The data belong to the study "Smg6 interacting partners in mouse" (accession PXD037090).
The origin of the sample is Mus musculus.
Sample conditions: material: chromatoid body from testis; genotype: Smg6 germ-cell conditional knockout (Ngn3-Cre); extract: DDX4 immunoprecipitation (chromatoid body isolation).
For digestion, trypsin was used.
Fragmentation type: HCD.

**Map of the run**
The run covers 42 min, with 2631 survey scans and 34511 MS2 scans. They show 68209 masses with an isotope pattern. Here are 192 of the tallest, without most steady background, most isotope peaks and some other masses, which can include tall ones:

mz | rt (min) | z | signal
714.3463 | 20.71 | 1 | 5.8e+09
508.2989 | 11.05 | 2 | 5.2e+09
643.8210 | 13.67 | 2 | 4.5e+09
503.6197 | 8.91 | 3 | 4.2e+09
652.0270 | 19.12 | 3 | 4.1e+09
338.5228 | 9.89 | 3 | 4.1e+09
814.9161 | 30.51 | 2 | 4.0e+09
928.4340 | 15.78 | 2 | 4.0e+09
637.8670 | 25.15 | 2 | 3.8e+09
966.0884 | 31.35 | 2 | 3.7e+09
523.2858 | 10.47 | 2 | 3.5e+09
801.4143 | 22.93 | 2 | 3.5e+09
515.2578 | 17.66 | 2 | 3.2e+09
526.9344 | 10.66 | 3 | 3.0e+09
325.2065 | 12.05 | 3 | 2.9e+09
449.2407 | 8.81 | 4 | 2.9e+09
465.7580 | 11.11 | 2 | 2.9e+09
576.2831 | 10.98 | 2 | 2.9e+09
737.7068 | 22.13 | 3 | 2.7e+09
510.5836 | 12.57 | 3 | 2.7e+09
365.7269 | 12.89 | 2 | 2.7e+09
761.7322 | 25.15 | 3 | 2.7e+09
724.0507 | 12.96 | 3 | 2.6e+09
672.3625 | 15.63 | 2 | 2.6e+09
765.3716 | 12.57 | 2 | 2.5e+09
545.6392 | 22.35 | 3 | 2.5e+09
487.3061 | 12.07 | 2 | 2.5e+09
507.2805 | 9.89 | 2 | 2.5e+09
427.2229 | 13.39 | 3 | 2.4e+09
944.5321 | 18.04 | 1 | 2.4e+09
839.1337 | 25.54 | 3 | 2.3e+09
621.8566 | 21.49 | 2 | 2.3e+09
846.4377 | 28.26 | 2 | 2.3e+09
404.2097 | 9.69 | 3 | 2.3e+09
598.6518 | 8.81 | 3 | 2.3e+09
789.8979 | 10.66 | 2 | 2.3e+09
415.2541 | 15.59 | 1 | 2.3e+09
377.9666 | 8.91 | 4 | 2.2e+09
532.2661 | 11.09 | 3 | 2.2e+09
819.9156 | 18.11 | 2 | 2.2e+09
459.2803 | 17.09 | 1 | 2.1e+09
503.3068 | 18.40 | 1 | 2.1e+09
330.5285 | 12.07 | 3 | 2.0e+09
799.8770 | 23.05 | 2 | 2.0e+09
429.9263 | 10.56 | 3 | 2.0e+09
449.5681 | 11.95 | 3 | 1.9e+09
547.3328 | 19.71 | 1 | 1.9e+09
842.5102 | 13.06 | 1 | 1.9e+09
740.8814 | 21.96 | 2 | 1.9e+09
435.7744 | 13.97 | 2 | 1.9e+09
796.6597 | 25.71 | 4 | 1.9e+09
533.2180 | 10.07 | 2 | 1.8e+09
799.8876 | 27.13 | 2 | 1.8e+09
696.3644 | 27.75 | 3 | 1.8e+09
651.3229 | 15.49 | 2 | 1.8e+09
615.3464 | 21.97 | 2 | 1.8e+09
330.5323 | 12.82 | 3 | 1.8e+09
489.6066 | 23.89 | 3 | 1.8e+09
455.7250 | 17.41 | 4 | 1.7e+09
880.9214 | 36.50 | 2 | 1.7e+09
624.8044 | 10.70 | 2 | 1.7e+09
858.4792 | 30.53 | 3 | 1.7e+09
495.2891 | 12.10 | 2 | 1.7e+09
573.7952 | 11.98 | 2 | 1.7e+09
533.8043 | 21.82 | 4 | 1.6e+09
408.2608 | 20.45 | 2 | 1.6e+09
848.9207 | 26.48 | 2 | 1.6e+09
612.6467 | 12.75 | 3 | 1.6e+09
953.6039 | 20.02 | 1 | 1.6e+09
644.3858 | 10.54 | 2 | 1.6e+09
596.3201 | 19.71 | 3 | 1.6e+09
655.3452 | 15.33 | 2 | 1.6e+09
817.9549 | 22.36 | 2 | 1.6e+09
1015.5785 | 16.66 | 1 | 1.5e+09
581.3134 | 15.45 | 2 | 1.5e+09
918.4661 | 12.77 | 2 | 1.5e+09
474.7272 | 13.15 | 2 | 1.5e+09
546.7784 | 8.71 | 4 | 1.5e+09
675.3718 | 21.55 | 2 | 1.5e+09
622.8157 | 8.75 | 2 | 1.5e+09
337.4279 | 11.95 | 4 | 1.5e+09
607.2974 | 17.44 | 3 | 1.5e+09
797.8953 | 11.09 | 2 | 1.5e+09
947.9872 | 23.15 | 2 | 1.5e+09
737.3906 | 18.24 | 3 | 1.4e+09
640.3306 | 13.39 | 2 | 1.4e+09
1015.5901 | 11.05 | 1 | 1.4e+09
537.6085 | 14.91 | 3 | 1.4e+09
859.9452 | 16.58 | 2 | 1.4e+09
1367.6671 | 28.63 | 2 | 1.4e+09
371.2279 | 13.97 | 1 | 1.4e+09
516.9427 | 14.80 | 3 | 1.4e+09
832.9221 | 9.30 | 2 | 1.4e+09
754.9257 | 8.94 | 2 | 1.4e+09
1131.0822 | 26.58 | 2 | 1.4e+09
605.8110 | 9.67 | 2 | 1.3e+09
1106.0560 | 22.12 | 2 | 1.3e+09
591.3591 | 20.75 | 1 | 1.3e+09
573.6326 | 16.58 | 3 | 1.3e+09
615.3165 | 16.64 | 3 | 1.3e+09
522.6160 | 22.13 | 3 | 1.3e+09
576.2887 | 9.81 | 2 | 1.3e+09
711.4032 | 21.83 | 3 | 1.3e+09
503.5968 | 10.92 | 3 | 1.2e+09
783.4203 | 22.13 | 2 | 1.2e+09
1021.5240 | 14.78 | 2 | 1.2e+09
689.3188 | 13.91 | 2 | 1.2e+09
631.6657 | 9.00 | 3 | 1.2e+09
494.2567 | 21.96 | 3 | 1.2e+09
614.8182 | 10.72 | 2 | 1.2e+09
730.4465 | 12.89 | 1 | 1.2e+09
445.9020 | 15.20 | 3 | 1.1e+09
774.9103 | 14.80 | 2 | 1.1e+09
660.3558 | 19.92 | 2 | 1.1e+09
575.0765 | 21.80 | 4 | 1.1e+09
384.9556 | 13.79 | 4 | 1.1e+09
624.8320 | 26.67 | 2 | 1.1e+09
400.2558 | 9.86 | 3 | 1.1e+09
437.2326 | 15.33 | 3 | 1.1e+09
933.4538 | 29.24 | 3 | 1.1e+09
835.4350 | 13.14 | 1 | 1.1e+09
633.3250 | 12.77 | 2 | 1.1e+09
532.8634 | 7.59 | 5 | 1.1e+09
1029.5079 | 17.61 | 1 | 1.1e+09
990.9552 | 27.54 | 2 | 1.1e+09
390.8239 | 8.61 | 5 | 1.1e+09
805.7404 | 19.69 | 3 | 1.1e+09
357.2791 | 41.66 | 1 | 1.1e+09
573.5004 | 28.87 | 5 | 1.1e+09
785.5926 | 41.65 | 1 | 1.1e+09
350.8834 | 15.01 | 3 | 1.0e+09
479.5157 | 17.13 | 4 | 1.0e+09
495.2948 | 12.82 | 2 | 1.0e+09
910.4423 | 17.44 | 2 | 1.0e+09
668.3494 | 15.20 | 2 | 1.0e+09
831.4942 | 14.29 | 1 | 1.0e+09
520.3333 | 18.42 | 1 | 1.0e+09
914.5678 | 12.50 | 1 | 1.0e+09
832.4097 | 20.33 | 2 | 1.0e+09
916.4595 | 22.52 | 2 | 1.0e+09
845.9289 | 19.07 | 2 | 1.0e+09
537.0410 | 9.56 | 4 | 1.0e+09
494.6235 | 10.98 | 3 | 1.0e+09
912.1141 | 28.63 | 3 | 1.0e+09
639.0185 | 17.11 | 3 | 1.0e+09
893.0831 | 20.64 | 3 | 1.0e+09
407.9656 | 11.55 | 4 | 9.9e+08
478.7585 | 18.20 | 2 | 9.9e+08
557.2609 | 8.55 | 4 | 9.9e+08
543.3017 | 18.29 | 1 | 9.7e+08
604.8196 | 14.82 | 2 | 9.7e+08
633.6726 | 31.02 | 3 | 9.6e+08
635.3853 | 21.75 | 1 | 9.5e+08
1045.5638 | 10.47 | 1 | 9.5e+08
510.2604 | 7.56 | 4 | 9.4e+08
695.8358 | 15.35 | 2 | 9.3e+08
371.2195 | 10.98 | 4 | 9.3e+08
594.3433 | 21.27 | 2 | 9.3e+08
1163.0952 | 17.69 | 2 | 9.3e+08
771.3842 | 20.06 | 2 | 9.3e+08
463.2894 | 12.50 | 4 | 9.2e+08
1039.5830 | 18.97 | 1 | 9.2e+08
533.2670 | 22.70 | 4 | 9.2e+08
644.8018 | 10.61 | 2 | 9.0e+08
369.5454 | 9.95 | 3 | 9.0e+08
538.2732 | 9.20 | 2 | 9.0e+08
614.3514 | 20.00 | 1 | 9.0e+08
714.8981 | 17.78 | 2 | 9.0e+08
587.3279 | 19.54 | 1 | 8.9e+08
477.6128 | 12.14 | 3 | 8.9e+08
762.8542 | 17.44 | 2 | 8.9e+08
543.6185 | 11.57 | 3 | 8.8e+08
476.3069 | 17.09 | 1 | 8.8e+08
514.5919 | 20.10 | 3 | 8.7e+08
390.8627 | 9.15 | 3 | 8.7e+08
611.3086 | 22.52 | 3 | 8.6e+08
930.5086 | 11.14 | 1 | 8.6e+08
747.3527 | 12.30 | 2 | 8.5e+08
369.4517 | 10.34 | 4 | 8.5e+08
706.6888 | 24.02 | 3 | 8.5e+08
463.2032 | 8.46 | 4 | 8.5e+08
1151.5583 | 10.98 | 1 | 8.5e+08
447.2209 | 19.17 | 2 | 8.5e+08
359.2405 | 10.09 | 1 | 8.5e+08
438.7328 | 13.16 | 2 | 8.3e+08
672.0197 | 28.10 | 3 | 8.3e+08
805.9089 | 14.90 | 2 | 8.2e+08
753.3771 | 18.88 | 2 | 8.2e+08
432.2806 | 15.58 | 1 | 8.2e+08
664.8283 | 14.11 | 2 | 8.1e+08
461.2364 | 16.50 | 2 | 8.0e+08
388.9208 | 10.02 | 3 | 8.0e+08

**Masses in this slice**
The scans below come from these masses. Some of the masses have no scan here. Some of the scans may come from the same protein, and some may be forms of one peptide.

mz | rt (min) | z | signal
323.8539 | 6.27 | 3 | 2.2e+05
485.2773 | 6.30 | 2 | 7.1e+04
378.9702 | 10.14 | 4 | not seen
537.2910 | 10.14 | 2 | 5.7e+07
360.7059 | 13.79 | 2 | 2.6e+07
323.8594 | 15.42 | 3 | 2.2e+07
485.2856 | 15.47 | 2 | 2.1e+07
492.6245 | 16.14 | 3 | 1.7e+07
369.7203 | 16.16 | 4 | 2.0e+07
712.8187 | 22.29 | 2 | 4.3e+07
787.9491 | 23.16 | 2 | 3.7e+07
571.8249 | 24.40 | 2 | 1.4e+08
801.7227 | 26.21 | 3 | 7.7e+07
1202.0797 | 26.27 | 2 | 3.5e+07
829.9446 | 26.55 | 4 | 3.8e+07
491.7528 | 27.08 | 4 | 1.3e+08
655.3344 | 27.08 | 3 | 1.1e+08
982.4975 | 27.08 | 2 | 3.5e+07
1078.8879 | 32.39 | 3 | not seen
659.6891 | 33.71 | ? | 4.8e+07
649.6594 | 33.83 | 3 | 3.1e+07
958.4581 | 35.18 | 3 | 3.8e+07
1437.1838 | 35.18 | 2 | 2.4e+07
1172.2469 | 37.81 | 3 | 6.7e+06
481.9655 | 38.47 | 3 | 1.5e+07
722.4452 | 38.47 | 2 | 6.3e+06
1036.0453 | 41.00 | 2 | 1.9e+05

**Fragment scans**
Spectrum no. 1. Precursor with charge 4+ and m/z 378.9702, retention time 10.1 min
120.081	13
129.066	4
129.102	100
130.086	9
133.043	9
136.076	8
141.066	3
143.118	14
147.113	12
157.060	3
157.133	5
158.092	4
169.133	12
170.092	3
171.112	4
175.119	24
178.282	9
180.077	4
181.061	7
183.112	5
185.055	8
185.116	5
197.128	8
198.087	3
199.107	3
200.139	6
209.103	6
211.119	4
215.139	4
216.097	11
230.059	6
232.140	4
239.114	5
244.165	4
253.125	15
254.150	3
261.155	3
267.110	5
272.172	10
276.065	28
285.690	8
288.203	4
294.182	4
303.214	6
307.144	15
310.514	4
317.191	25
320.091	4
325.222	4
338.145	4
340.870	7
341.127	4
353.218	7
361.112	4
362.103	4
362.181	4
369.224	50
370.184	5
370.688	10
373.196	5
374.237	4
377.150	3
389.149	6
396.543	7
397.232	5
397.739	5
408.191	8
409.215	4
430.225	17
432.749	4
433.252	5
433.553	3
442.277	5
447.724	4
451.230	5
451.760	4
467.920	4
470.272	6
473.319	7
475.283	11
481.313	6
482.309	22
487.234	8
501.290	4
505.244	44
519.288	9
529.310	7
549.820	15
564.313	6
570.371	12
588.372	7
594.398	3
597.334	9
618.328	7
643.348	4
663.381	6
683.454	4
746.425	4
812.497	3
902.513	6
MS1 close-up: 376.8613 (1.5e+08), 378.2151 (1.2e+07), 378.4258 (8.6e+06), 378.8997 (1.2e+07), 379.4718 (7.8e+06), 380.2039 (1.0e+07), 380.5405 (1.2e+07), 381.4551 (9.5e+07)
Assigned peaks: 147.11 (y1+ +K) | 307.14 (y2+ +C(cam)) | 408.19 (y3+ +T) | 505.24 (y4+ +P) | 253.13 (y4++) | 618.33 (y5+ +I) | 746.43 (y6+ +K) | 902.51 (y8+ +GV) | 451.76 (y8++) | 501.29 (y9++ +V) | 549.82 (y10++ +P) | 216.10 (b2+ +SQ) | 369.22 (b11+++) | 129.10 (y1-H2O+) | 130.09 (y1-NH3+) | 487.23 (y4-H2O+) | 198.09 (b2-H2O+) | 254.15 (internal PVG) | 325.22 (internal KPV) | 353.22 (internal PVGV) | 481.31 (internal PVGVK) | 594.40 (internal PVGVKI) | 133.04 (C(cam) immonium)
What it could be: {"SQAKPVGVKIPTC(cam)K": "99%"}
From: Activator of 90 kDa heat shock protein ATPase homolog 1 (Ahsa1, Q8BK64)

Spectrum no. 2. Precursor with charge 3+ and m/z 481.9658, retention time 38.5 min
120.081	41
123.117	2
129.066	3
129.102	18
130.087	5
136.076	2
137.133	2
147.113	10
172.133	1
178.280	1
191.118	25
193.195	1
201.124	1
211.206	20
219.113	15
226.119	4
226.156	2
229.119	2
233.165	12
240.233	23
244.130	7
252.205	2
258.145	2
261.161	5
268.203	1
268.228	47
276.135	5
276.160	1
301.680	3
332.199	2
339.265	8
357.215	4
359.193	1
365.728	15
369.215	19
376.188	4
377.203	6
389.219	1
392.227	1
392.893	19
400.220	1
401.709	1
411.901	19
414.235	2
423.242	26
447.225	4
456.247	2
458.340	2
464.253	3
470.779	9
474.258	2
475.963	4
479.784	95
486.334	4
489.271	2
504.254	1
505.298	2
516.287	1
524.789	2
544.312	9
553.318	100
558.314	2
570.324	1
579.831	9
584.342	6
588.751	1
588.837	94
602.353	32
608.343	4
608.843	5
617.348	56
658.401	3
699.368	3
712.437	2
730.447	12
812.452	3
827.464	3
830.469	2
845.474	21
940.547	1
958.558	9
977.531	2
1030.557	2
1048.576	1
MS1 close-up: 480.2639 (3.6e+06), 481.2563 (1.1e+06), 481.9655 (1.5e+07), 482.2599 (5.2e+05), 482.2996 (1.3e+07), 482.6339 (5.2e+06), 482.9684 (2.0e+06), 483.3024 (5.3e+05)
Assigned peaks: 147.11 (y1+ +K) | 377.20 (y3+ +TE) | 505.30 (y4+ +K) | 602.35 (y5+ +P) | 301.68 (y5++) | 730.45 (y6+ +K) | 365.73 (y6++) | 845.47 (y7+ +D) | 423.24 (y7++) | 958.56 (y8+ +L) | 479.78 (y8++) | 553.32 (y9++ +F) | 369.22 (y9+++) | 588.84 (y10++ +A) | 392.89 (y10+++) | 268.23 (b1+ +(myr)-G) | 339.27 (b2+ +A) | 486.33 (b3+ +F) | 129.10 (y1-H2O+) | 130.09 (y1-NH3+) | 258.15 (y2-H2O+) | 359.19 (y3-H2O+) | 584.34 (y5-H2O+) | 712.44 (y6-H2O+) | 357.22 (y6-NH3++) | 827.46 (y7-H2O+) | 414.24 (y7-H2O++) | 940.55 (y8-H2O+) | 470.78 (y8-H2O++) | 544.31 (y9-H2O++) | 579.83 (y10-H2O++) | 240.23 (a1+) | 458.34 (a3+) | 475.96 (parent-H2O+++) | 191.12 (internal AF-CO) | 201.12 (internal LD-CO) | 219.11 (internal AF) | 226.16 (internal KP) | 229.12 (internal LD) | 233.17 (internal FL-CO) | 244.13 (internal DK) | 261.16 (internal FL) | 332.20 (internal AFL) | 376.19 (internal FLD) | 447.23 (internal AFLD) | 456.25 (internal PKTE) | 120.08 (F immonium)
What it could be: {"(myr)-GAFLDKPKTEK": "90%"}
From: Protein phosphatase 1B (Ppm1b, P36993)

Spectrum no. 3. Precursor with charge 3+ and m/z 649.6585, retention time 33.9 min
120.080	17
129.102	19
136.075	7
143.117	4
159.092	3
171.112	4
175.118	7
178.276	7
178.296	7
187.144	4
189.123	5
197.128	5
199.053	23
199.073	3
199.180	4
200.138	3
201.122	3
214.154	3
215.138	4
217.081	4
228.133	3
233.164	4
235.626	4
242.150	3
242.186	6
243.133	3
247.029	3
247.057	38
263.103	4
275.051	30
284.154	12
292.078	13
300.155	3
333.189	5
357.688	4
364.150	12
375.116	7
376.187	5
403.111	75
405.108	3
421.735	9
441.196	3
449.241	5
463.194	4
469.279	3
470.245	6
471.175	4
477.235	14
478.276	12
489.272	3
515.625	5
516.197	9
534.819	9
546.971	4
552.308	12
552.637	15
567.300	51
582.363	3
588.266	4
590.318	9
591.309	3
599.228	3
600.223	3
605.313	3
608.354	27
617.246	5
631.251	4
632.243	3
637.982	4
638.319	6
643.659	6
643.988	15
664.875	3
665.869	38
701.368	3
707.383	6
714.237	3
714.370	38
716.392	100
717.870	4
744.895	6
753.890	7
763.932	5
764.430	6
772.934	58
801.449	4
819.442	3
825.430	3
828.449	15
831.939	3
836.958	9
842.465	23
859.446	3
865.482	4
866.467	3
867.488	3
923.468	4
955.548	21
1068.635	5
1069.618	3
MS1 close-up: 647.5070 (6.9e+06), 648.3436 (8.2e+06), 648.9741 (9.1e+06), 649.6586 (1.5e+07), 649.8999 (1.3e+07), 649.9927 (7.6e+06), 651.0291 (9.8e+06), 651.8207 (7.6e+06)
Assigned peaks: 175.12 (y1+ +R) | 333.19 (y3+ +SA) | 470.25 (y4+ +H) | 235.63 (y4++) | 567.30 (y5+ +P) | 284.15 (y5++) | 714.37 (y6+ +F) | 357.69 (y6++) | 842.47 (y7+ +K) | 421.74 (y7++) | 955.55 (y8+ +L) | 478.28 (y8++) | 1068.64 (y9+ +I) | 534.82 (y9++) | 608.35 (y10++ +F) | 665.87 (y11++ +D) | 716.39 (y12++ +T) | 772.93 (y13++ +L) | 515.63 (y13+++) | 836.96 (y14++ +Q) | 275.05 (b2+ +C(pyrocam)M) | 403.11 (b3+ +Q) | 516.20 (b4+ +L) | 617.25 (b5+ +T) | 825.43 (y7-NH3+) | 707.38 (y12-H2O++) | 763.93 (y13-H2O++) | 828.45 (y14-NH3++) | 599.23 (b5-H2O+) | 600.22 (b5-NH3+) | 247.06 (a2+) | 375.12 (a3+) | 643.66 (parent-H2O+++) | 643.99 (parent-NH3+++) | 187.14 (internal LT-CO) | 197.13 (internal LT-H2O) | 199.07 (internal TD-H2O) | 214.15 (internal QL-CO) | 215.14 (internal LT) | 217.08 (internal TD) | 242.15 (internal QL) | 242.19 (internal LK) | 263.10 (internal DF) | 364.15 (internal TDF) | 376.19 (internal DFI) | 477.24 (internal LTDF) | 489.27 (internal DFIL) | 120.08 (F immonium) | 764.43 (y13-H2O++ isotope)
What it could be: {"C(pyrocam)MQLTDFILKFPHSAR": "75%"}
From: Large ribosomal subunit protein eL14 (Rpl14, Q9CR57), if the peptide is right

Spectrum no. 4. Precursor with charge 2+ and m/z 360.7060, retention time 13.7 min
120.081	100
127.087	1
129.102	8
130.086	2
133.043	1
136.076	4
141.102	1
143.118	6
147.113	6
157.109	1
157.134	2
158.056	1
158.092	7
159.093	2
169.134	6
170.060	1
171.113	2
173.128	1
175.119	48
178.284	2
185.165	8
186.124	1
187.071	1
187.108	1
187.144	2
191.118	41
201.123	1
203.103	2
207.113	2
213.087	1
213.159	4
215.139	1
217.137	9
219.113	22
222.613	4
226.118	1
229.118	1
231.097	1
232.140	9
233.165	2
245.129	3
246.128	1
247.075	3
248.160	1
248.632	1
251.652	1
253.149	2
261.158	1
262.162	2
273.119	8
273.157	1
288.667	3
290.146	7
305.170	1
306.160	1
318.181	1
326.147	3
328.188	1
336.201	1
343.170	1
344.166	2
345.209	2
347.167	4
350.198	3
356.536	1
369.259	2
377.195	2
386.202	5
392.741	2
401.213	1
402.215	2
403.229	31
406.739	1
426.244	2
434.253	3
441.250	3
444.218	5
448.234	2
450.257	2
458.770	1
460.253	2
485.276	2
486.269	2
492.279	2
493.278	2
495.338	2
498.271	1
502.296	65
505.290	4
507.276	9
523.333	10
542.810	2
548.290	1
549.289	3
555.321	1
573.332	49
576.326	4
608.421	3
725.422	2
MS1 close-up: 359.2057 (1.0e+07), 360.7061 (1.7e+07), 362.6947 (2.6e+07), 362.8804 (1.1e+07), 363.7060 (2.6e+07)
Assigned peaks: 147.11 (y1+ +K) | 502.30 (y5+) | 251.65 (y5++) | 219.11 (b2+ +AF) | 290.15 (b3+ +A) | 347.17 (b4+ +G) | 129.10 (y1-H2O+) | 130.09 (y1-NH3+) | 485.28 (y5-NH3+) | 191.12 (a2+) | 120.08 (F immonium)
What it could be: {"AFAGQVK": "30%"}
From: Polycystin-1 (Pkd1, O08852), if the peptide is right

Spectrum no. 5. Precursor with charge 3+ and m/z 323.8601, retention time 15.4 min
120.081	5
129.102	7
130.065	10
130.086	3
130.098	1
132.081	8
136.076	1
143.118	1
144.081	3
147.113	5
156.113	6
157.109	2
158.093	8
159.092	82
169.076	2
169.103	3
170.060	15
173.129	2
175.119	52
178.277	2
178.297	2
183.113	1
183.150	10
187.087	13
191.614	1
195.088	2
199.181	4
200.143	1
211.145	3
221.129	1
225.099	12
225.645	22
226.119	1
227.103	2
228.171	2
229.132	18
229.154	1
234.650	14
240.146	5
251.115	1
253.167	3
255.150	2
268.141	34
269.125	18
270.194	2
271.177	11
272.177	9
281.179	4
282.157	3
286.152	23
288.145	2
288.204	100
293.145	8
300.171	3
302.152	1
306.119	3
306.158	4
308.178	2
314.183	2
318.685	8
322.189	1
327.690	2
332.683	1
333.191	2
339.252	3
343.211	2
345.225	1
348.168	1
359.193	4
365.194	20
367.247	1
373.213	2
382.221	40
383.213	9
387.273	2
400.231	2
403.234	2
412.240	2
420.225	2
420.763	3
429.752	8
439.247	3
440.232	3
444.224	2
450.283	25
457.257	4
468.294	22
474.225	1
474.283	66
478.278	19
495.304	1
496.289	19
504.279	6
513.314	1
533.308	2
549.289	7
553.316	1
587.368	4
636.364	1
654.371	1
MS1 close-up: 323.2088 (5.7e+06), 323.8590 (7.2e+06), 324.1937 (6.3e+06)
Assigned peaks: 175.12 (y1+ +R) | 288.20 (y2+ +L) | 474.28 (y3+ +W) | 587.37 (y4+ +I) | 420.76 (y6++ +RP) | 286.15 (b2+ +ER) | 496.29 (b4+ +PI) | 157.11 (y1-H2O+) | 158.09 (y1-NH3+) | 270.19 (y2-H2O+) | 271.18 (y2-NH3+) | 457.26 (y3-NH3+) | 229.13 (y3-NH3++) | 268.14 (b2-H2O+) | 269.13 (b2-NH3+) | 365.19 (b3-H2O+) | 478.28 (b4-H2O+) | 332.68 (b5-H2O++) | 468.29 (a4+) | 183.15 (internal PI-CO) | 211.15 (internal PI) | 272.18 (internal IW-CO) | 300.17 (internal IW) | 367.25 (internal RPI) | 159.09 (W immonium)
What it could be: {"ERPIWLR": "99%"}
From: General transcription factor IIE subunit 1 (Gtf2e1, Q9D0D5)

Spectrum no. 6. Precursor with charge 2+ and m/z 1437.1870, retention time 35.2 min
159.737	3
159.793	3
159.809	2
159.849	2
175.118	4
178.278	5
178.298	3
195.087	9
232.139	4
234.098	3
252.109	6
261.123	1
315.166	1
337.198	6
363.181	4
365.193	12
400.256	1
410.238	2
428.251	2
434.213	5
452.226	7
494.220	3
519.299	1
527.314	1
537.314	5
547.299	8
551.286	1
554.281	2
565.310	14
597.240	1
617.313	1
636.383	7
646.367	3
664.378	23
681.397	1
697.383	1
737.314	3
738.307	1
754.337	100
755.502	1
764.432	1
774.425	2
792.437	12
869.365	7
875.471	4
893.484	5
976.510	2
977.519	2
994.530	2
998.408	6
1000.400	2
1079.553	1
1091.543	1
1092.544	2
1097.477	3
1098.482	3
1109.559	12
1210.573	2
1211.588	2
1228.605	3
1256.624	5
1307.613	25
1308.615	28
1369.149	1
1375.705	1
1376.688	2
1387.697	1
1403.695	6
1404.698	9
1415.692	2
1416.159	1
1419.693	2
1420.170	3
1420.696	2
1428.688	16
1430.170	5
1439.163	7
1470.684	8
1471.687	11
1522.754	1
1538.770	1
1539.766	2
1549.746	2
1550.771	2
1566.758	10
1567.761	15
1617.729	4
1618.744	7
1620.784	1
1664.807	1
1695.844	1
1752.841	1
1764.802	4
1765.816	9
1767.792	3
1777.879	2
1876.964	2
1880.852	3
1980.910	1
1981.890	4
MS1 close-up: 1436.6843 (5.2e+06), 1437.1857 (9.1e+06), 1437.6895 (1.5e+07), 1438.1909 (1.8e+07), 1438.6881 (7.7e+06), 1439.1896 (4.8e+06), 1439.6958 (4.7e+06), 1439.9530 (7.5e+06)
Assigned peaks: 175.12 (y1+ +R) | 232.14 (y2+ +G) | 363.18 (y3+ +M) | 494.22 (y4+ +M) | 754.34 (y6+ +PY) | 869.37 (y7+ +D) | 998.41 (y8+ +E) | 1097.48 (y9+ +V) | 1307.61 (y11+ +PL) | 1470.68 (y12+ +Y) | 1764.80 (y14+ +FF) | 195.09 (b2+ +HG) | 252.11 (b3+ +G) | 365.19 (b4+ +L) | 452.23 (b5+ +S) | 565.31 (b6+ +L) | 664.38 (b7+ +V) | 792.44 (b8+ +Q) | 893.48 (b9+ +T) | 994.53 (b10+ +T) | 1109.56 (b11+ +D) | 1256.62 (b12+ +F) | 1403.70 (b13+ +F) | 1566.76 (b14+ +Y) | 737.31 (y6-NH3+) | 234.10 (b3-H2O+) | 434.21 (b5-H2O+) | 547.30 (b6-H2O+) | 646.37 (b7-H2O+) | 774.43 (b8-H2O+) | 875.47 (b9-H2O+) | 1091.54 (b11-H2O+) | 337.20 (a4+) | 537.31 (a6+) | 636.38 (a7+) | 1375.71 (a13+) | 1538.77 (a14+) | 261.12 (internal YP) | 315.17 (internal GGLS) | 428.25 (internal SLVQ) | 554.28 (internal PLVED) | 1098.48 (y9+ isotope) | 1308.62 (y11+ isotope) | 1404.70 (b13+ isotope) | 1471.69 (y12+ isotope) | 1539.77 (a14+ isotope) | 1567.76 (b14+ isotope)
What it could be: {"HGGLSLVQTTDFFYPLVEDPYMMGR": "99%"}
From: Selenide, water dikinase 2 (Sephs2, P97364)

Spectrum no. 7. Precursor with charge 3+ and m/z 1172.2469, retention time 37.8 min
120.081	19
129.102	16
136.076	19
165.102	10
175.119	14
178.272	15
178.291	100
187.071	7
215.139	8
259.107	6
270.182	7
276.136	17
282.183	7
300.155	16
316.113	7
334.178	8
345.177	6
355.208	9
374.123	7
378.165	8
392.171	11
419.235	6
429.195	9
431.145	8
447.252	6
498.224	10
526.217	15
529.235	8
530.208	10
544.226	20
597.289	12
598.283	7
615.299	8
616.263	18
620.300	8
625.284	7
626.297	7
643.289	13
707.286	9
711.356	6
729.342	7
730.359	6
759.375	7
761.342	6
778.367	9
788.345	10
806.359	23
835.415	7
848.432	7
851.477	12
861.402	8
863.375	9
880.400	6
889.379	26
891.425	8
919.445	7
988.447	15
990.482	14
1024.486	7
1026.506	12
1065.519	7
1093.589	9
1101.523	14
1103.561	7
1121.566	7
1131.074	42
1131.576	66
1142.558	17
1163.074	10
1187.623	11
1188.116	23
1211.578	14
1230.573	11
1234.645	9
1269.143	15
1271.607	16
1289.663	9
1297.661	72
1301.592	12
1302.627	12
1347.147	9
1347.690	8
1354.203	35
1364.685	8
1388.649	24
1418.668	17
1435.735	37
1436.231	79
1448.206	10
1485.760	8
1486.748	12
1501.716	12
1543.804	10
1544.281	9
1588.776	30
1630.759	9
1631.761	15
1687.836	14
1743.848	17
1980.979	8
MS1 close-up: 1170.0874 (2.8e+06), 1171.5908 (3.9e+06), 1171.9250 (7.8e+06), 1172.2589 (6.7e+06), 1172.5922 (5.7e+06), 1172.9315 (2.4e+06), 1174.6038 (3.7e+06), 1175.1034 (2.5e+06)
Assigned peaks: 175.12 (y1+ +R) | 392.17 (y3+ +GC(cam)) | 529.24 (y4+ +H) | 616.26 (y5+ +S) | 729.34 (y6+ +L) | 889.38 (y7+ +C(cam)) | 988.45 (y8+ +V) | 1101.52 (y9+ +L) | 1230.57 (y10+ +E) | 1301.59 (y11+ +A) | 1388.65 (y12+ +S) | 1501.72 (y13+ +L) | 1630.76 (y14+ +E) | 1743.85 (y15+ +L) | 990.48 (y17++ +HV) | 1131.07 (y20++ +PLA) | 1187.62 (y21++ +L) | 1269.14 (y22++ +Y) | 1297.66 (y23++ +G) | 1354.20 (y24++ +I) | 1435.74 (y25++ +Y) | 300.16 (b3+ +LGE) | 429.20 (b4+ +E) | 544.23 (b5+ +D) | 643.29 (b6+ +V) | 806.36 (b7+ +Y) | 919.45 (b8+ +I) | 526.22 (b5-H2O+) | 625.28 (b6-H2O+) | 788.35 (b7-H2O+) | 615.30 (a6+) | 282.18 (internal PLA) | 316.11 (internal GEE) | 334.18 (internal YIG) | 378.17 (internal DVY) | 136.08 (Y immonium) | 1131.58 (y20++ isotope) | 1188.12 (y21++ isotope) | 1436.23 (y25++ isotope) | 1631.76 (y14+ isotope)
What it could be: {"LGEEDVYIGYLPLAHVLELSAELVC(cam)LSHGC(cam)R selected as M+2": "90%"}
From: Fatty acid CoA ligase Acsl3 (Acsl3, Q9CZW4)

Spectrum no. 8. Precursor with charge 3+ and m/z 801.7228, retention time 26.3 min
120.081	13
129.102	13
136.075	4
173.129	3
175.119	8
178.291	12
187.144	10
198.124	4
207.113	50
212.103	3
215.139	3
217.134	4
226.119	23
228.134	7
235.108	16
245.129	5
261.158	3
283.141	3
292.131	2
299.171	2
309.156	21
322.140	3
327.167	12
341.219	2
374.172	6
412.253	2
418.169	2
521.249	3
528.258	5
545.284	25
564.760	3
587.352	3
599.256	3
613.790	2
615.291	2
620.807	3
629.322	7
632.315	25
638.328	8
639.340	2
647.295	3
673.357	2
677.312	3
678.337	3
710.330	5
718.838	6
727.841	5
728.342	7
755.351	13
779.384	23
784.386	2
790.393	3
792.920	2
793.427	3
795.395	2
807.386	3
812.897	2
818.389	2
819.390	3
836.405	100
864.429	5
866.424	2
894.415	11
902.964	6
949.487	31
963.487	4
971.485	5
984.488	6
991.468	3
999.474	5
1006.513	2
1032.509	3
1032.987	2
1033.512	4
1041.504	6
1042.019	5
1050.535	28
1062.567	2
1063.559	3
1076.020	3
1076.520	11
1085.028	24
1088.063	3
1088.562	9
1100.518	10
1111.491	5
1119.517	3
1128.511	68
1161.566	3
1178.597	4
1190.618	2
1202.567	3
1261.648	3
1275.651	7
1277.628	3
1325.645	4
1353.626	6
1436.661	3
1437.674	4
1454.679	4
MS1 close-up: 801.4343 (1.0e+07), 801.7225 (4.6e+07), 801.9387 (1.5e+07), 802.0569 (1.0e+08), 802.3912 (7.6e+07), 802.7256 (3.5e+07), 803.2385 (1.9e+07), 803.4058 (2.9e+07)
Assigned peaks: 175.12 (y1+ +R) | 545.28 (y4+ +PSW) | 632.32 (y5+ +S) | 779.38 (y6+ +F) | 836.41 (y7+ +G) | 949.49 (y8+ +L) | 1050.54 (y9+ +T) | 1178.60 (y10+ +Q) | 1275.65 (y11+ +P) | 638.33 (y11++) | 902.96 (y15++) | 984.49 (y16++ +Y) | 1041.50 (y17++ +N) | 1085.03 (y18++ +S) | 235.11 (b2+ +SF) | 322.14 (b3+ +S) | 599.26 (b5+ +NY) | 755.35 (b6+ +R) | 999.47 (b8+ +PF) | 1128.51 (b9+ +E) | 564.76 (b9++) | 1353.63 (b11+ +PQ) | 677.31 (b11++) | 1454.68 (b12+ +T) | 727.84 (b12++) | 784.39 (b13++ +L) | 812.90 (b14++ +G) | 528.26 (y4-NH3+) | 615.29 (y5-NH3+) | 818.39 (y7-H2O+) | 819.39 (y7-NH3+) | 1033.51 (y9-NH3+) | 1161.57 (y10-NH3+) | 629.32 (y11-H2O++) | 1032.99 (y17-NH3++) | 1076.02 (y18-H2O++) | 1076.52 (y18-NH3++) | 418.17 (b4-H2O+) | 1111.49 (b9-NH3+) | 1436.66 (b12-H2O+) | 718.84 (b12-H2O++) | 207.11 (a2+) | 1100.52 (a9+) | 187.14 (internal TL-CO) | 198.12 (internal PQ-CO) | 215.14 (internal TL) | 217.13 (internal PF-CO) | 226.12 (internal PQ) | 245.13 (internal PF) | 292.13 (internal GFS) | 309.16 (internal PQT-H2O) | 327.17 (internal PQT) | 374.17 (internal PFE) | 521.25 (internal SNYR) | 120.08 (F immonium) | 136.08 (Y immonium) | 728.34 (b12++ isotope) | 1437.67 (b12-H2O+ isotope)
What it could be: {"SFSNYRPFEPQTLGFSPSWR": "99%"}
From: Selenide, water dikinase 2 (Sephs2, P97364)

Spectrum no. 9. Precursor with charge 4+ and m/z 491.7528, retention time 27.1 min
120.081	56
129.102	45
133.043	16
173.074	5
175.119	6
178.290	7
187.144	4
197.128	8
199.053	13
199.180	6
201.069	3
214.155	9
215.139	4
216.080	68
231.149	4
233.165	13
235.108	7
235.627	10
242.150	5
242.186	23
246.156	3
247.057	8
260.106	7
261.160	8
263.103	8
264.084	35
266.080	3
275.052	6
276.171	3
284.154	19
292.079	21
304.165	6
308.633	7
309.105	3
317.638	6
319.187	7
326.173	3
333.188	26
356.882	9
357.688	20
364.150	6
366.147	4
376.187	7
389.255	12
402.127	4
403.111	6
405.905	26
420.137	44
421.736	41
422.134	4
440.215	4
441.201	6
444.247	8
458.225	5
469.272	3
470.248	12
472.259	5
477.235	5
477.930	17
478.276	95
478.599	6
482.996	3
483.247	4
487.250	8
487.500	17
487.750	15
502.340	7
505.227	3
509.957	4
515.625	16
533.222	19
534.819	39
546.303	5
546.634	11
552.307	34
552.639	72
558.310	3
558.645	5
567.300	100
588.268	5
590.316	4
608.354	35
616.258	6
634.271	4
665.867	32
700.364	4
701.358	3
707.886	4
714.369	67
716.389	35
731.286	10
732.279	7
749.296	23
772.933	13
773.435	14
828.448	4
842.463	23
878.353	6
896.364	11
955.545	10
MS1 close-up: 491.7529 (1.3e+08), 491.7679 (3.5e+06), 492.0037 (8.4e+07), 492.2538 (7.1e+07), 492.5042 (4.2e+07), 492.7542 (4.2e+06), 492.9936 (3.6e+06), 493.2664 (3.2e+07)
Assigned peaks: 175.12 (y1+ +R) | 246.16 (y2+ +A) | 333.19 (y3+ +S) | 470.25 (y4+ +H) | 235.63 (y4++) | 567.30 (y5+ +P) | 284.15 (y5++) | 714.37 (y6+ +F) | 357.69 (y6++) | 842.46 (y7+ +K) | 421.74 (y7++) | 955.55 (y8+ +L) | 478.28 (y8++) | 319.19 (y8+++) | 534.82 (y9++ +I) | 356.88 (y9+++) | 608.35 (y10++ +F) | 405.91 (y10+++) | 665.87 (y11++ +D) | 444.25 (y11+++) | 716.39 (y12++ +T) | 477.93 (y12+++) | 772.93 (y13++ +L) | 515.63 (y13+++) | 558.31 (y14+++ +Q) | 292.08 (b2+ +C(cam)M) | 420.14 (b3+ +Q) | 533.22 (b4+ +L) | 634.27 (b5+ +T) | 749.30 (b6+ +D) | 896.36 (b7+ +F) | 469.27 (y8-H2O++) | 828.45 (y14-NH3++) | 402.13 (b3-H2O+) | 403.11 (b3-NH3+) | 616.26 (b5-H2O+) | 731.29 (b6-H2O+) | 878.35 (b7-H2O+) | 133.04 (a1+) | 264.08 (a2+) | 505.23 (a4+) | 487.25 (parent-H2O++++) | 487.50 (parent-NH3++++) | 187.14 (internal LT-CO) | 197.13 (internal LT-H2O) | 214.16 (internal QL-CO) | 215.14 (internal LT) | 233.17 (internal FI-CO) | 235.11 (internal DF-CO) | 242.15 (internal QL) | 242.19 (internal LK) | 260.11 (internal MQ) | 261.16 (internal FI) | 263.10 (internal DF) | 276.17 (internal KF) | 364.15 (internal TDF) | 376.19 (internal DFI) | 389.26 (internal LKF) | 458.23 (internal QLTD) | 477.24 (internal LTDF) | 502.34 (internal FILK) | 120.08 (F immonium) | 487.75 (parent-NH3++++ isotope) | 558.65 (y14+++ isotope) | 773.44 (y13++ isotope)
What it could be: {"C(cam)MQLTDFILKFPHSAR": "99%"}
From: Large ribosomal subunit protein eL14 (Rpl14, Q9CR57)

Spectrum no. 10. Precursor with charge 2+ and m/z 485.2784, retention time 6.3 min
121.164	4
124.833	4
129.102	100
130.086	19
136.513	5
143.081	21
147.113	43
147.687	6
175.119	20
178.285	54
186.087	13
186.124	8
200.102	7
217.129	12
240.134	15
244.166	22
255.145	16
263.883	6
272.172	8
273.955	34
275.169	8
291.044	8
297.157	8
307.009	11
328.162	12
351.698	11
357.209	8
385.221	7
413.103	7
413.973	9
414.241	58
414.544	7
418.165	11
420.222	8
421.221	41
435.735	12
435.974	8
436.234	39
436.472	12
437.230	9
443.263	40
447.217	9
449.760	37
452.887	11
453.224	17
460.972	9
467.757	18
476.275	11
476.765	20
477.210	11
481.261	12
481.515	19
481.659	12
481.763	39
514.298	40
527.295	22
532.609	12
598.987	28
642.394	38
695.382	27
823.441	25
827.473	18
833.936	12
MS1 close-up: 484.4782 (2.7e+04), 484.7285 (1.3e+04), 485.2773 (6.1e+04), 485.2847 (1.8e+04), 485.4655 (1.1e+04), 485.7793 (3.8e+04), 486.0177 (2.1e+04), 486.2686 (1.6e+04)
Assigned peaks: 147.11 (y1+ +K) | 275.17 (y2+ +Q) | 443.26 (y4+ +PA) | 514.30 (y5+ +A) | 642.39 (y6+ +K) | 827.47 (y8+ +GQ) | 414.24 (y8++) | 449.76 (y9++ +A) | 143.08 (b2+ +AA) | 200.10 (b3+ +G) | 328.16 (b4+ +Q) | 527.30 (b6+ +KA) | 695.38 (b8+ +PA) | 823.44 (b9+ +Q) | 129.10 (y1-H2O+) | 130.09 (y1-NH3+) | 255.15 (b6-H2O++) | 476.28 (parent-H2O++) | 476.77 (parent-NH3++) | 240.13 (internal APA) | 297.16 (internal PAQ) | 385.22 (internal AGQK)
What it could be: {"AAGQKAPAQK": "99%"}
From: Large ribosomal subunit protein eL14 (Rpl14, Q9CR57)

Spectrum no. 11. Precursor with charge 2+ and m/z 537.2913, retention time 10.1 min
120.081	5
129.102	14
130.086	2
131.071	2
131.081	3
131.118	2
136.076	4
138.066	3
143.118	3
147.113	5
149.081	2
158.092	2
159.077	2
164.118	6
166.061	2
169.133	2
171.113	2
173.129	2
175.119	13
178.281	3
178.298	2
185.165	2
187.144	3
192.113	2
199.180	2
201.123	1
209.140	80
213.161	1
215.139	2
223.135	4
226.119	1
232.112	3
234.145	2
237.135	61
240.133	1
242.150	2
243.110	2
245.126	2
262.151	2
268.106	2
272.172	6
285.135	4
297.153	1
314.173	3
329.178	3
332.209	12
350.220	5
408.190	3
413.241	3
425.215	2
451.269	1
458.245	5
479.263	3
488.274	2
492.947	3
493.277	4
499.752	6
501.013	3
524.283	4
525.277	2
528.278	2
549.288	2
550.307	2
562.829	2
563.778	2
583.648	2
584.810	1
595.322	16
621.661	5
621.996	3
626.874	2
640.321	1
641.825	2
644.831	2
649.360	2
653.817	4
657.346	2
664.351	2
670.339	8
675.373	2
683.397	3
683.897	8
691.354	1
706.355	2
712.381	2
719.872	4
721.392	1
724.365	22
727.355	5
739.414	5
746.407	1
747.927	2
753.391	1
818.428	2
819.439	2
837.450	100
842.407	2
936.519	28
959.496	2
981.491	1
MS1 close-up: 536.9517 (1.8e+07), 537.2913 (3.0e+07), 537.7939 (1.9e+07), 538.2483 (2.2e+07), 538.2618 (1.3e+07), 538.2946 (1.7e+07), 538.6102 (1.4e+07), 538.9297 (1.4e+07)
Assigned peaks: 175.12 (y1+ +R) | 262.15 (y2+ +S) | 425.22 (y3+ +Y) | 524.28 (y4+ +V) | 595.32 (y5+ +A) | 724.37 (y6+ +E) | 837.45 (y7+ +I) | 936.52 (y8+ +V) | 237.14 (b2+ +HV) | 350.22 (b3+ +I) | 479.26 (b4+ +E) | 240.13 (b4++) | 550.31 (b5+ +A) | 649.36 (b6+ +V) | 158.09 (y1-NH3+) | 245.13 (y2-NH3+) | 408.19 (y3-NH3+) | 706.36 (y6-H2O+) | 819.44 (y7-H2O+) | 332.21 (b3-H2O+) | 209.14 (a2+) | 451.27 (a4+) | 143.12 (internal AV-CO) | 171.11 (internal AV) | 185.17 (internal VI-CO) | 213.16 (internal VI) | 314.17 (internal IEA) | 413.24 (internal VIEA) | 136.08 (Y immonium)
What it could be: {"HVIEAVYSR": "99%"}
From: Protein phosphatase 1B (Ppm1b, P36993)

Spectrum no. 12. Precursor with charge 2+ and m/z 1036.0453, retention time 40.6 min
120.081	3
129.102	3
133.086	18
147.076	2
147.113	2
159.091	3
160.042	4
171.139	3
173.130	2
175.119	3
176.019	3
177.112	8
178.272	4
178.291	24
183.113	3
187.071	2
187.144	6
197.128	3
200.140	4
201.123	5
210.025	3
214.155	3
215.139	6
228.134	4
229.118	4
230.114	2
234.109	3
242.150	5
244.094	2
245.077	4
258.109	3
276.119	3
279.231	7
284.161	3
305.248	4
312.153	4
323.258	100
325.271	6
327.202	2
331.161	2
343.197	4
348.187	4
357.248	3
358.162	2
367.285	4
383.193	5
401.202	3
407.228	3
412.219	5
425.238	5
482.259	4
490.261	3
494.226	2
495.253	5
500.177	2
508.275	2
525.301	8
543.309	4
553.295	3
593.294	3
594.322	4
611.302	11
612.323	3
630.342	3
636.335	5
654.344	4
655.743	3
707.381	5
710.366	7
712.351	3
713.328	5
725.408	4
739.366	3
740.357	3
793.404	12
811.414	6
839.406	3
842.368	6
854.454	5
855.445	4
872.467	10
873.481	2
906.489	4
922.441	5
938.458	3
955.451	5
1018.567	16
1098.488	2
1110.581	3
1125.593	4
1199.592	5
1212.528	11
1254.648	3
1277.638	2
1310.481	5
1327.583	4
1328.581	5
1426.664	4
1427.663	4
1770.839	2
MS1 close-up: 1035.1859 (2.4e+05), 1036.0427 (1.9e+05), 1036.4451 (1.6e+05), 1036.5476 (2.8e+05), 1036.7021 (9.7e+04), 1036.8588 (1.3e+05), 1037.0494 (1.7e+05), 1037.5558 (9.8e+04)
Assigned peaks: 276.12 (y3+ +ADA) | 1199.59 (y12+) | 242.15 (b2+ +QI) | 343.20 (b3+ +T) | 543.31 (b5+ +SI) | 630.34 (b6+ +S) | 872.47 (b8+ +IE) | 1125.59 (b11+ +PGV) | 1254.65 (b12+ +E) | 187.07 (y2-H2O+) | 258.11 (y3-H2O+) | 412.22 (b4-H2O+) | 525.30 (b5-H2O+) | 612.32 (b6-H2O+) | 725.41 (b7-H2O+) | 854.45 (b8-H2O+) | 855.45 (b8-NH3+) | 214.16 (a2+)
What it could be: {"QITSISIEPGVEVEVTIADA": "85%"}
From: Small ribosomal subunit protein uS10 (Rps20, P60867)

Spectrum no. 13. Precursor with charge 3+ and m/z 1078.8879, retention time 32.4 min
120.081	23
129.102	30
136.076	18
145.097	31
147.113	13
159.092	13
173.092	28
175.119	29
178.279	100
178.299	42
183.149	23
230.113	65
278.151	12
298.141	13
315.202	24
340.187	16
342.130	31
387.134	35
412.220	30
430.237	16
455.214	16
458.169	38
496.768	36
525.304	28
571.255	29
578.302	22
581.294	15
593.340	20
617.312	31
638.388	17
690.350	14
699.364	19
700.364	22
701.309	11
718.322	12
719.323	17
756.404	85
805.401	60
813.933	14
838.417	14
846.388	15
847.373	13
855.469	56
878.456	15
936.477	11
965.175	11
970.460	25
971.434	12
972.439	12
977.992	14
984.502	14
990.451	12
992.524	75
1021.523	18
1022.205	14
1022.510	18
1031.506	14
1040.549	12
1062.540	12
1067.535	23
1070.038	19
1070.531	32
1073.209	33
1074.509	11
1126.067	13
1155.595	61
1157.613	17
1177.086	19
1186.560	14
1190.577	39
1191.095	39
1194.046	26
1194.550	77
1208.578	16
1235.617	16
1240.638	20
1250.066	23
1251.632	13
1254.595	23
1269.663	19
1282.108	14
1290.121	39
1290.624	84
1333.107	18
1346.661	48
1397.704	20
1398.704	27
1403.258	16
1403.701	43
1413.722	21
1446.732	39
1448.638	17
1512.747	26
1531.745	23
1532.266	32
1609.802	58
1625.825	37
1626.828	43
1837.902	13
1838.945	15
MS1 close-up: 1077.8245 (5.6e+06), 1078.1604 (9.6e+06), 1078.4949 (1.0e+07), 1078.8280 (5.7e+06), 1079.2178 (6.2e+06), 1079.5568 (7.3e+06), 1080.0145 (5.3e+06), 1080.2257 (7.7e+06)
Assigned peaks: 175.12 (y1+ +R) | 593.34 (y5+) | 756.40 (y6+ +Y) | 855.47 (y7+ +V) | 992.52 (y8+ +H) | 496.77 (y8++) | 1155.60 (y9+ +Y) | 578.30 (y9++) | 1397.70 (y11+ +EI) | 699.36 (y11++) | 1609.80 (y13+ +PD) | 805.40 (y13++) | 1254.60 (y20++) | 1290.12 (y21++ +A) | 1346.66 (y22++ +L) | 1446.73 (y24++ +SL) | 1021.52 (y26+++ +GL) | 173.09 (b2+ +TA) | 230.11 (b3+ +G) | 430.24 (b5+ +LS) | 1269.66 (b12+) | 1398.70 (b13+ +E) | 1512.75 (b14+ +N) | 1625.83 (b15+ +L) | 1837.90 (b17+ +PD) | 1040.55 (b19++ +EI) | 1190.58 (b21++ +YH) | 1251.63 (y10-NH3+) | 690.35 (y11-H2O++) | 412.22 (b5-H2O+) | 525.30 (b6-H2O+) | 638.39 (b7-H2O+) | 1031.51 (b19-H2O++) | 145.10 (a2+) | 1073.21 (parent-NH3+++) | 342.13 (internal PDE) | 455.21 (internal LPDE) | 120.08 (F immonium) | 136.08 (Y immonium) | 1290.62 (y21++ isotope) | 1626.83 (b15+ isotope)
What it could be: {"TAGLSLLAEERQENLPDEIYHVYSFALR": "99%"}
From: N-terminal Xaa-Pro-Lys N-methyltransferase 1 (Ntmt1, Q8R2U4)

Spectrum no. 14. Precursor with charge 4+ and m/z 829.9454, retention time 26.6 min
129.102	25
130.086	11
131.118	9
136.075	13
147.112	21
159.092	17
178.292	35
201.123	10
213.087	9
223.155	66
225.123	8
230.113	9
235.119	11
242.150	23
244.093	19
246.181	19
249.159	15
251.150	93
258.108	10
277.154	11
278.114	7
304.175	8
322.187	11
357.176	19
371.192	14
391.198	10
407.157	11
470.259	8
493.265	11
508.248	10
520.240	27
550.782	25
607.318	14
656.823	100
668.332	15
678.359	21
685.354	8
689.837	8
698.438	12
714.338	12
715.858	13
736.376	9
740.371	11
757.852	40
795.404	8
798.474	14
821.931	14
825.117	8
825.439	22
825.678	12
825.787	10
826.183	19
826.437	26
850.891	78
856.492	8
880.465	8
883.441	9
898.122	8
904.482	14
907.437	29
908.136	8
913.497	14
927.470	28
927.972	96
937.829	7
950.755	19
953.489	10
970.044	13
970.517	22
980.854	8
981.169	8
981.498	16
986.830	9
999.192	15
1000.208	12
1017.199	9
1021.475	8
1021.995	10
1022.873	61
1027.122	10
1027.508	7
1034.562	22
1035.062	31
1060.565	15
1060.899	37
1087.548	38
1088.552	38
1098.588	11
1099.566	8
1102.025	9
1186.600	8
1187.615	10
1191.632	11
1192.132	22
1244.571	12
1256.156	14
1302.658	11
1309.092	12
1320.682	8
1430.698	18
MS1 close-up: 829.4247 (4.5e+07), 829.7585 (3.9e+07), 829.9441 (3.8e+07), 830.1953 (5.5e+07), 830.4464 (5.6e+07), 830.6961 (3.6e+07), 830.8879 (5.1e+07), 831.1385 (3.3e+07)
Assigned peaks: nothing assigned
What it could be: no peptide assigned

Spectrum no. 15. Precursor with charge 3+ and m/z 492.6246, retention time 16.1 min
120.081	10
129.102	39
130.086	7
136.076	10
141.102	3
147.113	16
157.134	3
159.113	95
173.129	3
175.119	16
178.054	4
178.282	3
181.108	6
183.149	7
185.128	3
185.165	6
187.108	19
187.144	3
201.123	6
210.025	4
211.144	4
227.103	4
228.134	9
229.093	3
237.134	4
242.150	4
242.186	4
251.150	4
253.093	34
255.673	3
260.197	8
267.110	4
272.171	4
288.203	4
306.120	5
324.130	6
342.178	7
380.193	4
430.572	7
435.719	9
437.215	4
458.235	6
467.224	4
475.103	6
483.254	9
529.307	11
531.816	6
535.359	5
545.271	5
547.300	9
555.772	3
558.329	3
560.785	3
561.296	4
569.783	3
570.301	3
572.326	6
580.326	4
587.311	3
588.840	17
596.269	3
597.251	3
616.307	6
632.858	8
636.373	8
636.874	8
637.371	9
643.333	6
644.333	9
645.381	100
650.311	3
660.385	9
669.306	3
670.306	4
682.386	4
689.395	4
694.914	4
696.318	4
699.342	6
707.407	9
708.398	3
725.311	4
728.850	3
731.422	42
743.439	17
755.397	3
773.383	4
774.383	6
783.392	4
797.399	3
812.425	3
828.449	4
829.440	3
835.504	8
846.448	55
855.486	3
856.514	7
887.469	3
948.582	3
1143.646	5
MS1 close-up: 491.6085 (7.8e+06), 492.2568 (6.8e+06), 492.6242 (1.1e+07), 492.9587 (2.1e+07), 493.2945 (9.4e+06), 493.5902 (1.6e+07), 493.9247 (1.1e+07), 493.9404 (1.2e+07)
Assigned peaks: 147.11 (y1+ +K) | 260.20 (y2+ +I) | 535.36 (y4+ +KF) | 707.41 (y6+ +GD) | 835.50 (y7+ +K) | 948.58 (y8+ +L) | 531.82 (y9++ +N) | 588.84 (y10++ +N) | 645.38 (y11++ +L) | 694.91 (y12++ +V) | 187.11 (b2+ +SV) | 129.10 (y1-H2O+) | 130.09 (y1-NH3+) | 242.19 (y2-H2O+) | 689.40 (y6-H2O+) | 580.33 (y10-NH3++) | 636.37 (y11-H2O++) | 636.87 (y11-NH3++) | 159.11 (a2+) | 342.18 (internal LNN) | 120.08 (F immonium) | 637.37 (y11-NH3++ isotope)
What it could be: {"SVLNNLKGDKFIK": "99%"}
From: General transcription factor IIE subunit 1 (Gtf2e1, Q9D0D5)

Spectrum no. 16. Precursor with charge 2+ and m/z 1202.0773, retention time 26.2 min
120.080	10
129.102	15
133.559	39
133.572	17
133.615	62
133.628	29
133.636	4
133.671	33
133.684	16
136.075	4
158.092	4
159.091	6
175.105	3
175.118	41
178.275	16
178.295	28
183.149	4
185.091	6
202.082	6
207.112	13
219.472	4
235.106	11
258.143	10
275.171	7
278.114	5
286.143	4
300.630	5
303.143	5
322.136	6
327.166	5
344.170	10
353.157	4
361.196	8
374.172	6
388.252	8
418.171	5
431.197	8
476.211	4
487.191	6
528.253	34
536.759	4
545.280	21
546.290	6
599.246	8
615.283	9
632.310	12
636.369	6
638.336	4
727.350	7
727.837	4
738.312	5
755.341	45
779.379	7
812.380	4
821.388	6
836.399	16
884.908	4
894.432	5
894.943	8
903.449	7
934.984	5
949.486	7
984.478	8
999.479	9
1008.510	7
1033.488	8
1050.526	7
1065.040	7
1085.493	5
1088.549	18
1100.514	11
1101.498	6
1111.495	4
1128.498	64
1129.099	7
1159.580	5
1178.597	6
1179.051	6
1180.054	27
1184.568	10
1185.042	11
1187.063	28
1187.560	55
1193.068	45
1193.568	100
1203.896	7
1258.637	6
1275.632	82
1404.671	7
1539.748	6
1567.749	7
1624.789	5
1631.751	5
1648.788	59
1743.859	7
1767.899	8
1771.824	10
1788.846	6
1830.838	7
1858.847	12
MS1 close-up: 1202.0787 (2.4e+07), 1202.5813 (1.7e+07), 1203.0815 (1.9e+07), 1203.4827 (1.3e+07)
The same neutral mass as scan 8, at another charge and at about the same time. The peaks in common include scan 8's y6+, y7+, y8+, y9+, y10+, y11+, y11++ and y16++.
Assigned peaks: 175.12 (y1+ +R) | 361.20 (y2+ +W) | 545.28 (y4+ +PS) | 632.31 (y5+ +S) | 779.38 (y6+ +F) | 836.40 (y7+ +G) | 949.49 (y8+ +L) | 1050.53 (y9+ +T) | 1178.60 (y10+ +Q) | 1275.63 (y11+ +P) | 638.34 (y11++) | 1404.67 (y12+ +E) | 1648.79 (y14+ +PF) | 984.48 (y16++ +YR) | 235.11 (b2+ +SF) | 322.14 (b3+ +S) | 599.25 (b5+ +NY) | 755.34 (b6+ +R) | 999.48 (b8+ +PF) | 1128.50 (b9+ +E) | 727.84 (b12++ +PQT) | 1567.75 (b13+ +L) | 1624.79 (b14+ +G) | 1771.82 (b15+ +F) | 1858.85 (b16+ +S) | 158.09 (y1-NH3+) | 344.17 (y2-NH3+) | 431.20 (y3-NH3+) | 528.25 (y4-NH3+) | 615.28 (y5-NH3+) | 1033.49 (y9-NH3+) | 1258.64 (y11-NH3+) | 1631.75 (y14-NH3+) | 894.43 (y15-NH3++) | 418.17 (b4-H2O+) | 738.31 (b6-NH3+) | 1111.50 (b9-NH3+) | 207.11 (a2+) | 727.35 (a6+) | 1100.51 (a9+) | 1539.75 (a13+) | 1193.07 (parent-H2O++) | 1193.57 (parent-NH3++) | 185.09 (internal SP) | 202.08 (internal SN) | 278.11 (internal NY) | 327.17 (internal PQT) | 120.08 (F immonium) | 136.08 (Y immonium) | 159.09 (W immonium)
What it could be: {"SFSNYRPFEPQTLGFSPSWR": "99%"}
From: Selenide, water dikinase 2 (Sephs2, P97364)

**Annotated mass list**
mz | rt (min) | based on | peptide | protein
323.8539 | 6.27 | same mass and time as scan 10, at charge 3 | AAGQKAPAQK | Rpl14
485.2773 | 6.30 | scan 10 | AAGQKAPAQK | Rpl14
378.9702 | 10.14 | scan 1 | SQAKPVGVKIPTC(cam)K | Ahsa1
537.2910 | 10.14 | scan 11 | HVIEAVYSR | Ppm1b
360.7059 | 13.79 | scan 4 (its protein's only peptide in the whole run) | AFAGQVK (only a guess) | Pkd1, if the peptide is right (rests on one peptide)
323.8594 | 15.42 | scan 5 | ERPIWLR | Gtf2e1
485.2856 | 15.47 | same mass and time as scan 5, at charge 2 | ERPIWLR | Gtf2e1
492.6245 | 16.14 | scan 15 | SVLNNLKGDKFIK | Gtf2e1
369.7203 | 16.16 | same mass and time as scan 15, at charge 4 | SVLNNLKGDKFIK | Gtf2e1
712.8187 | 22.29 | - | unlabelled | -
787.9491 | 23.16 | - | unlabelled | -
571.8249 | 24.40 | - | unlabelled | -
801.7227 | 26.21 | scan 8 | SFSNYRPFEPQTLGFSPSWR | Sephs2
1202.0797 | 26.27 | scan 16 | SFSNYRPFEPQTLGFSPSWR | Sephs2
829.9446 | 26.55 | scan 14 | unlabelled | -
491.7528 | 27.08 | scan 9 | C(cam)MQLTDFILKFPHSAR | Rpl14
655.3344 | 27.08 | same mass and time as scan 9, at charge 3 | C(cam)MQLTDFILKFPHSAR | Rpl14
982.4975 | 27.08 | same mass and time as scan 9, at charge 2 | C(cam)MQLTDFILKFPHSAR | Rpl14
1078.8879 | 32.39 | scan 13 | TAGLSLLAEERQENLPDEIYHVYSFALR | Ntmt1
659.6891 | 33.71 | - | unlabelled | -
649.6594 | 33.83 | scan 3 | C(pyrocam)MQLTDFILKFPHSAR (uncertain) | Rpl14, if the peptide is right
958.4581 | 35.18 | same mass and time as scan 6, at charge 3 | HGGLSLVQTTDFFYPLVEDPYMMGR | Sephs2
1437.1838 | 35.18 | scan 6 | HGGLSLVQTTDFFYPLVEDPYMMGR | Sephs2
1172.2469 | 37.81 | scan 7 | LGEEDVYIGYLPLAHVLELSAELVC(cam)LSHGC(cam)R selected as M+2 | Acsl3
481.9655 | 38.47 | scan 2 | (myr)-GAFLDKPKTEK | Ppm1b
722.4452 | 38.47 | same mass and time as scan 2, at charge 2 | (myr)-GAFLDKPKTEK | Ppm1b
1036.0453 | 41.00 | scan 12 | QITSISIEPGVEVEVTIADA | Rps20

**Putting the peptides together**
- Scans 2 and 11: 2 peptides of Protein phosphatase 1B (Ppm1b, P36993). These scans cover residues 2-12 and 361-369 of its 390 residues.
- Scans 5 and 15: 2 peptides of General transcription factor IIE subunit 1 (Gtf2e1, Q9D0D5). These scans cover residues 61-73 and 276-282 of its 440 residues.
- Scans 6, 8 and 16: 2 peptides of Selenide, water dikinase 2 (Sephs2, P97364). These scans cover residues 34-53 and 131-155 of its 452 residues.
- Scans 9 and 10: 2 peptides of Large ribosomal subunit protein eL14 (Rpl14, Q9CR57). These scans cover residues 54-69 and 175-184 of its 217 residues. Scan 3 may belong here too.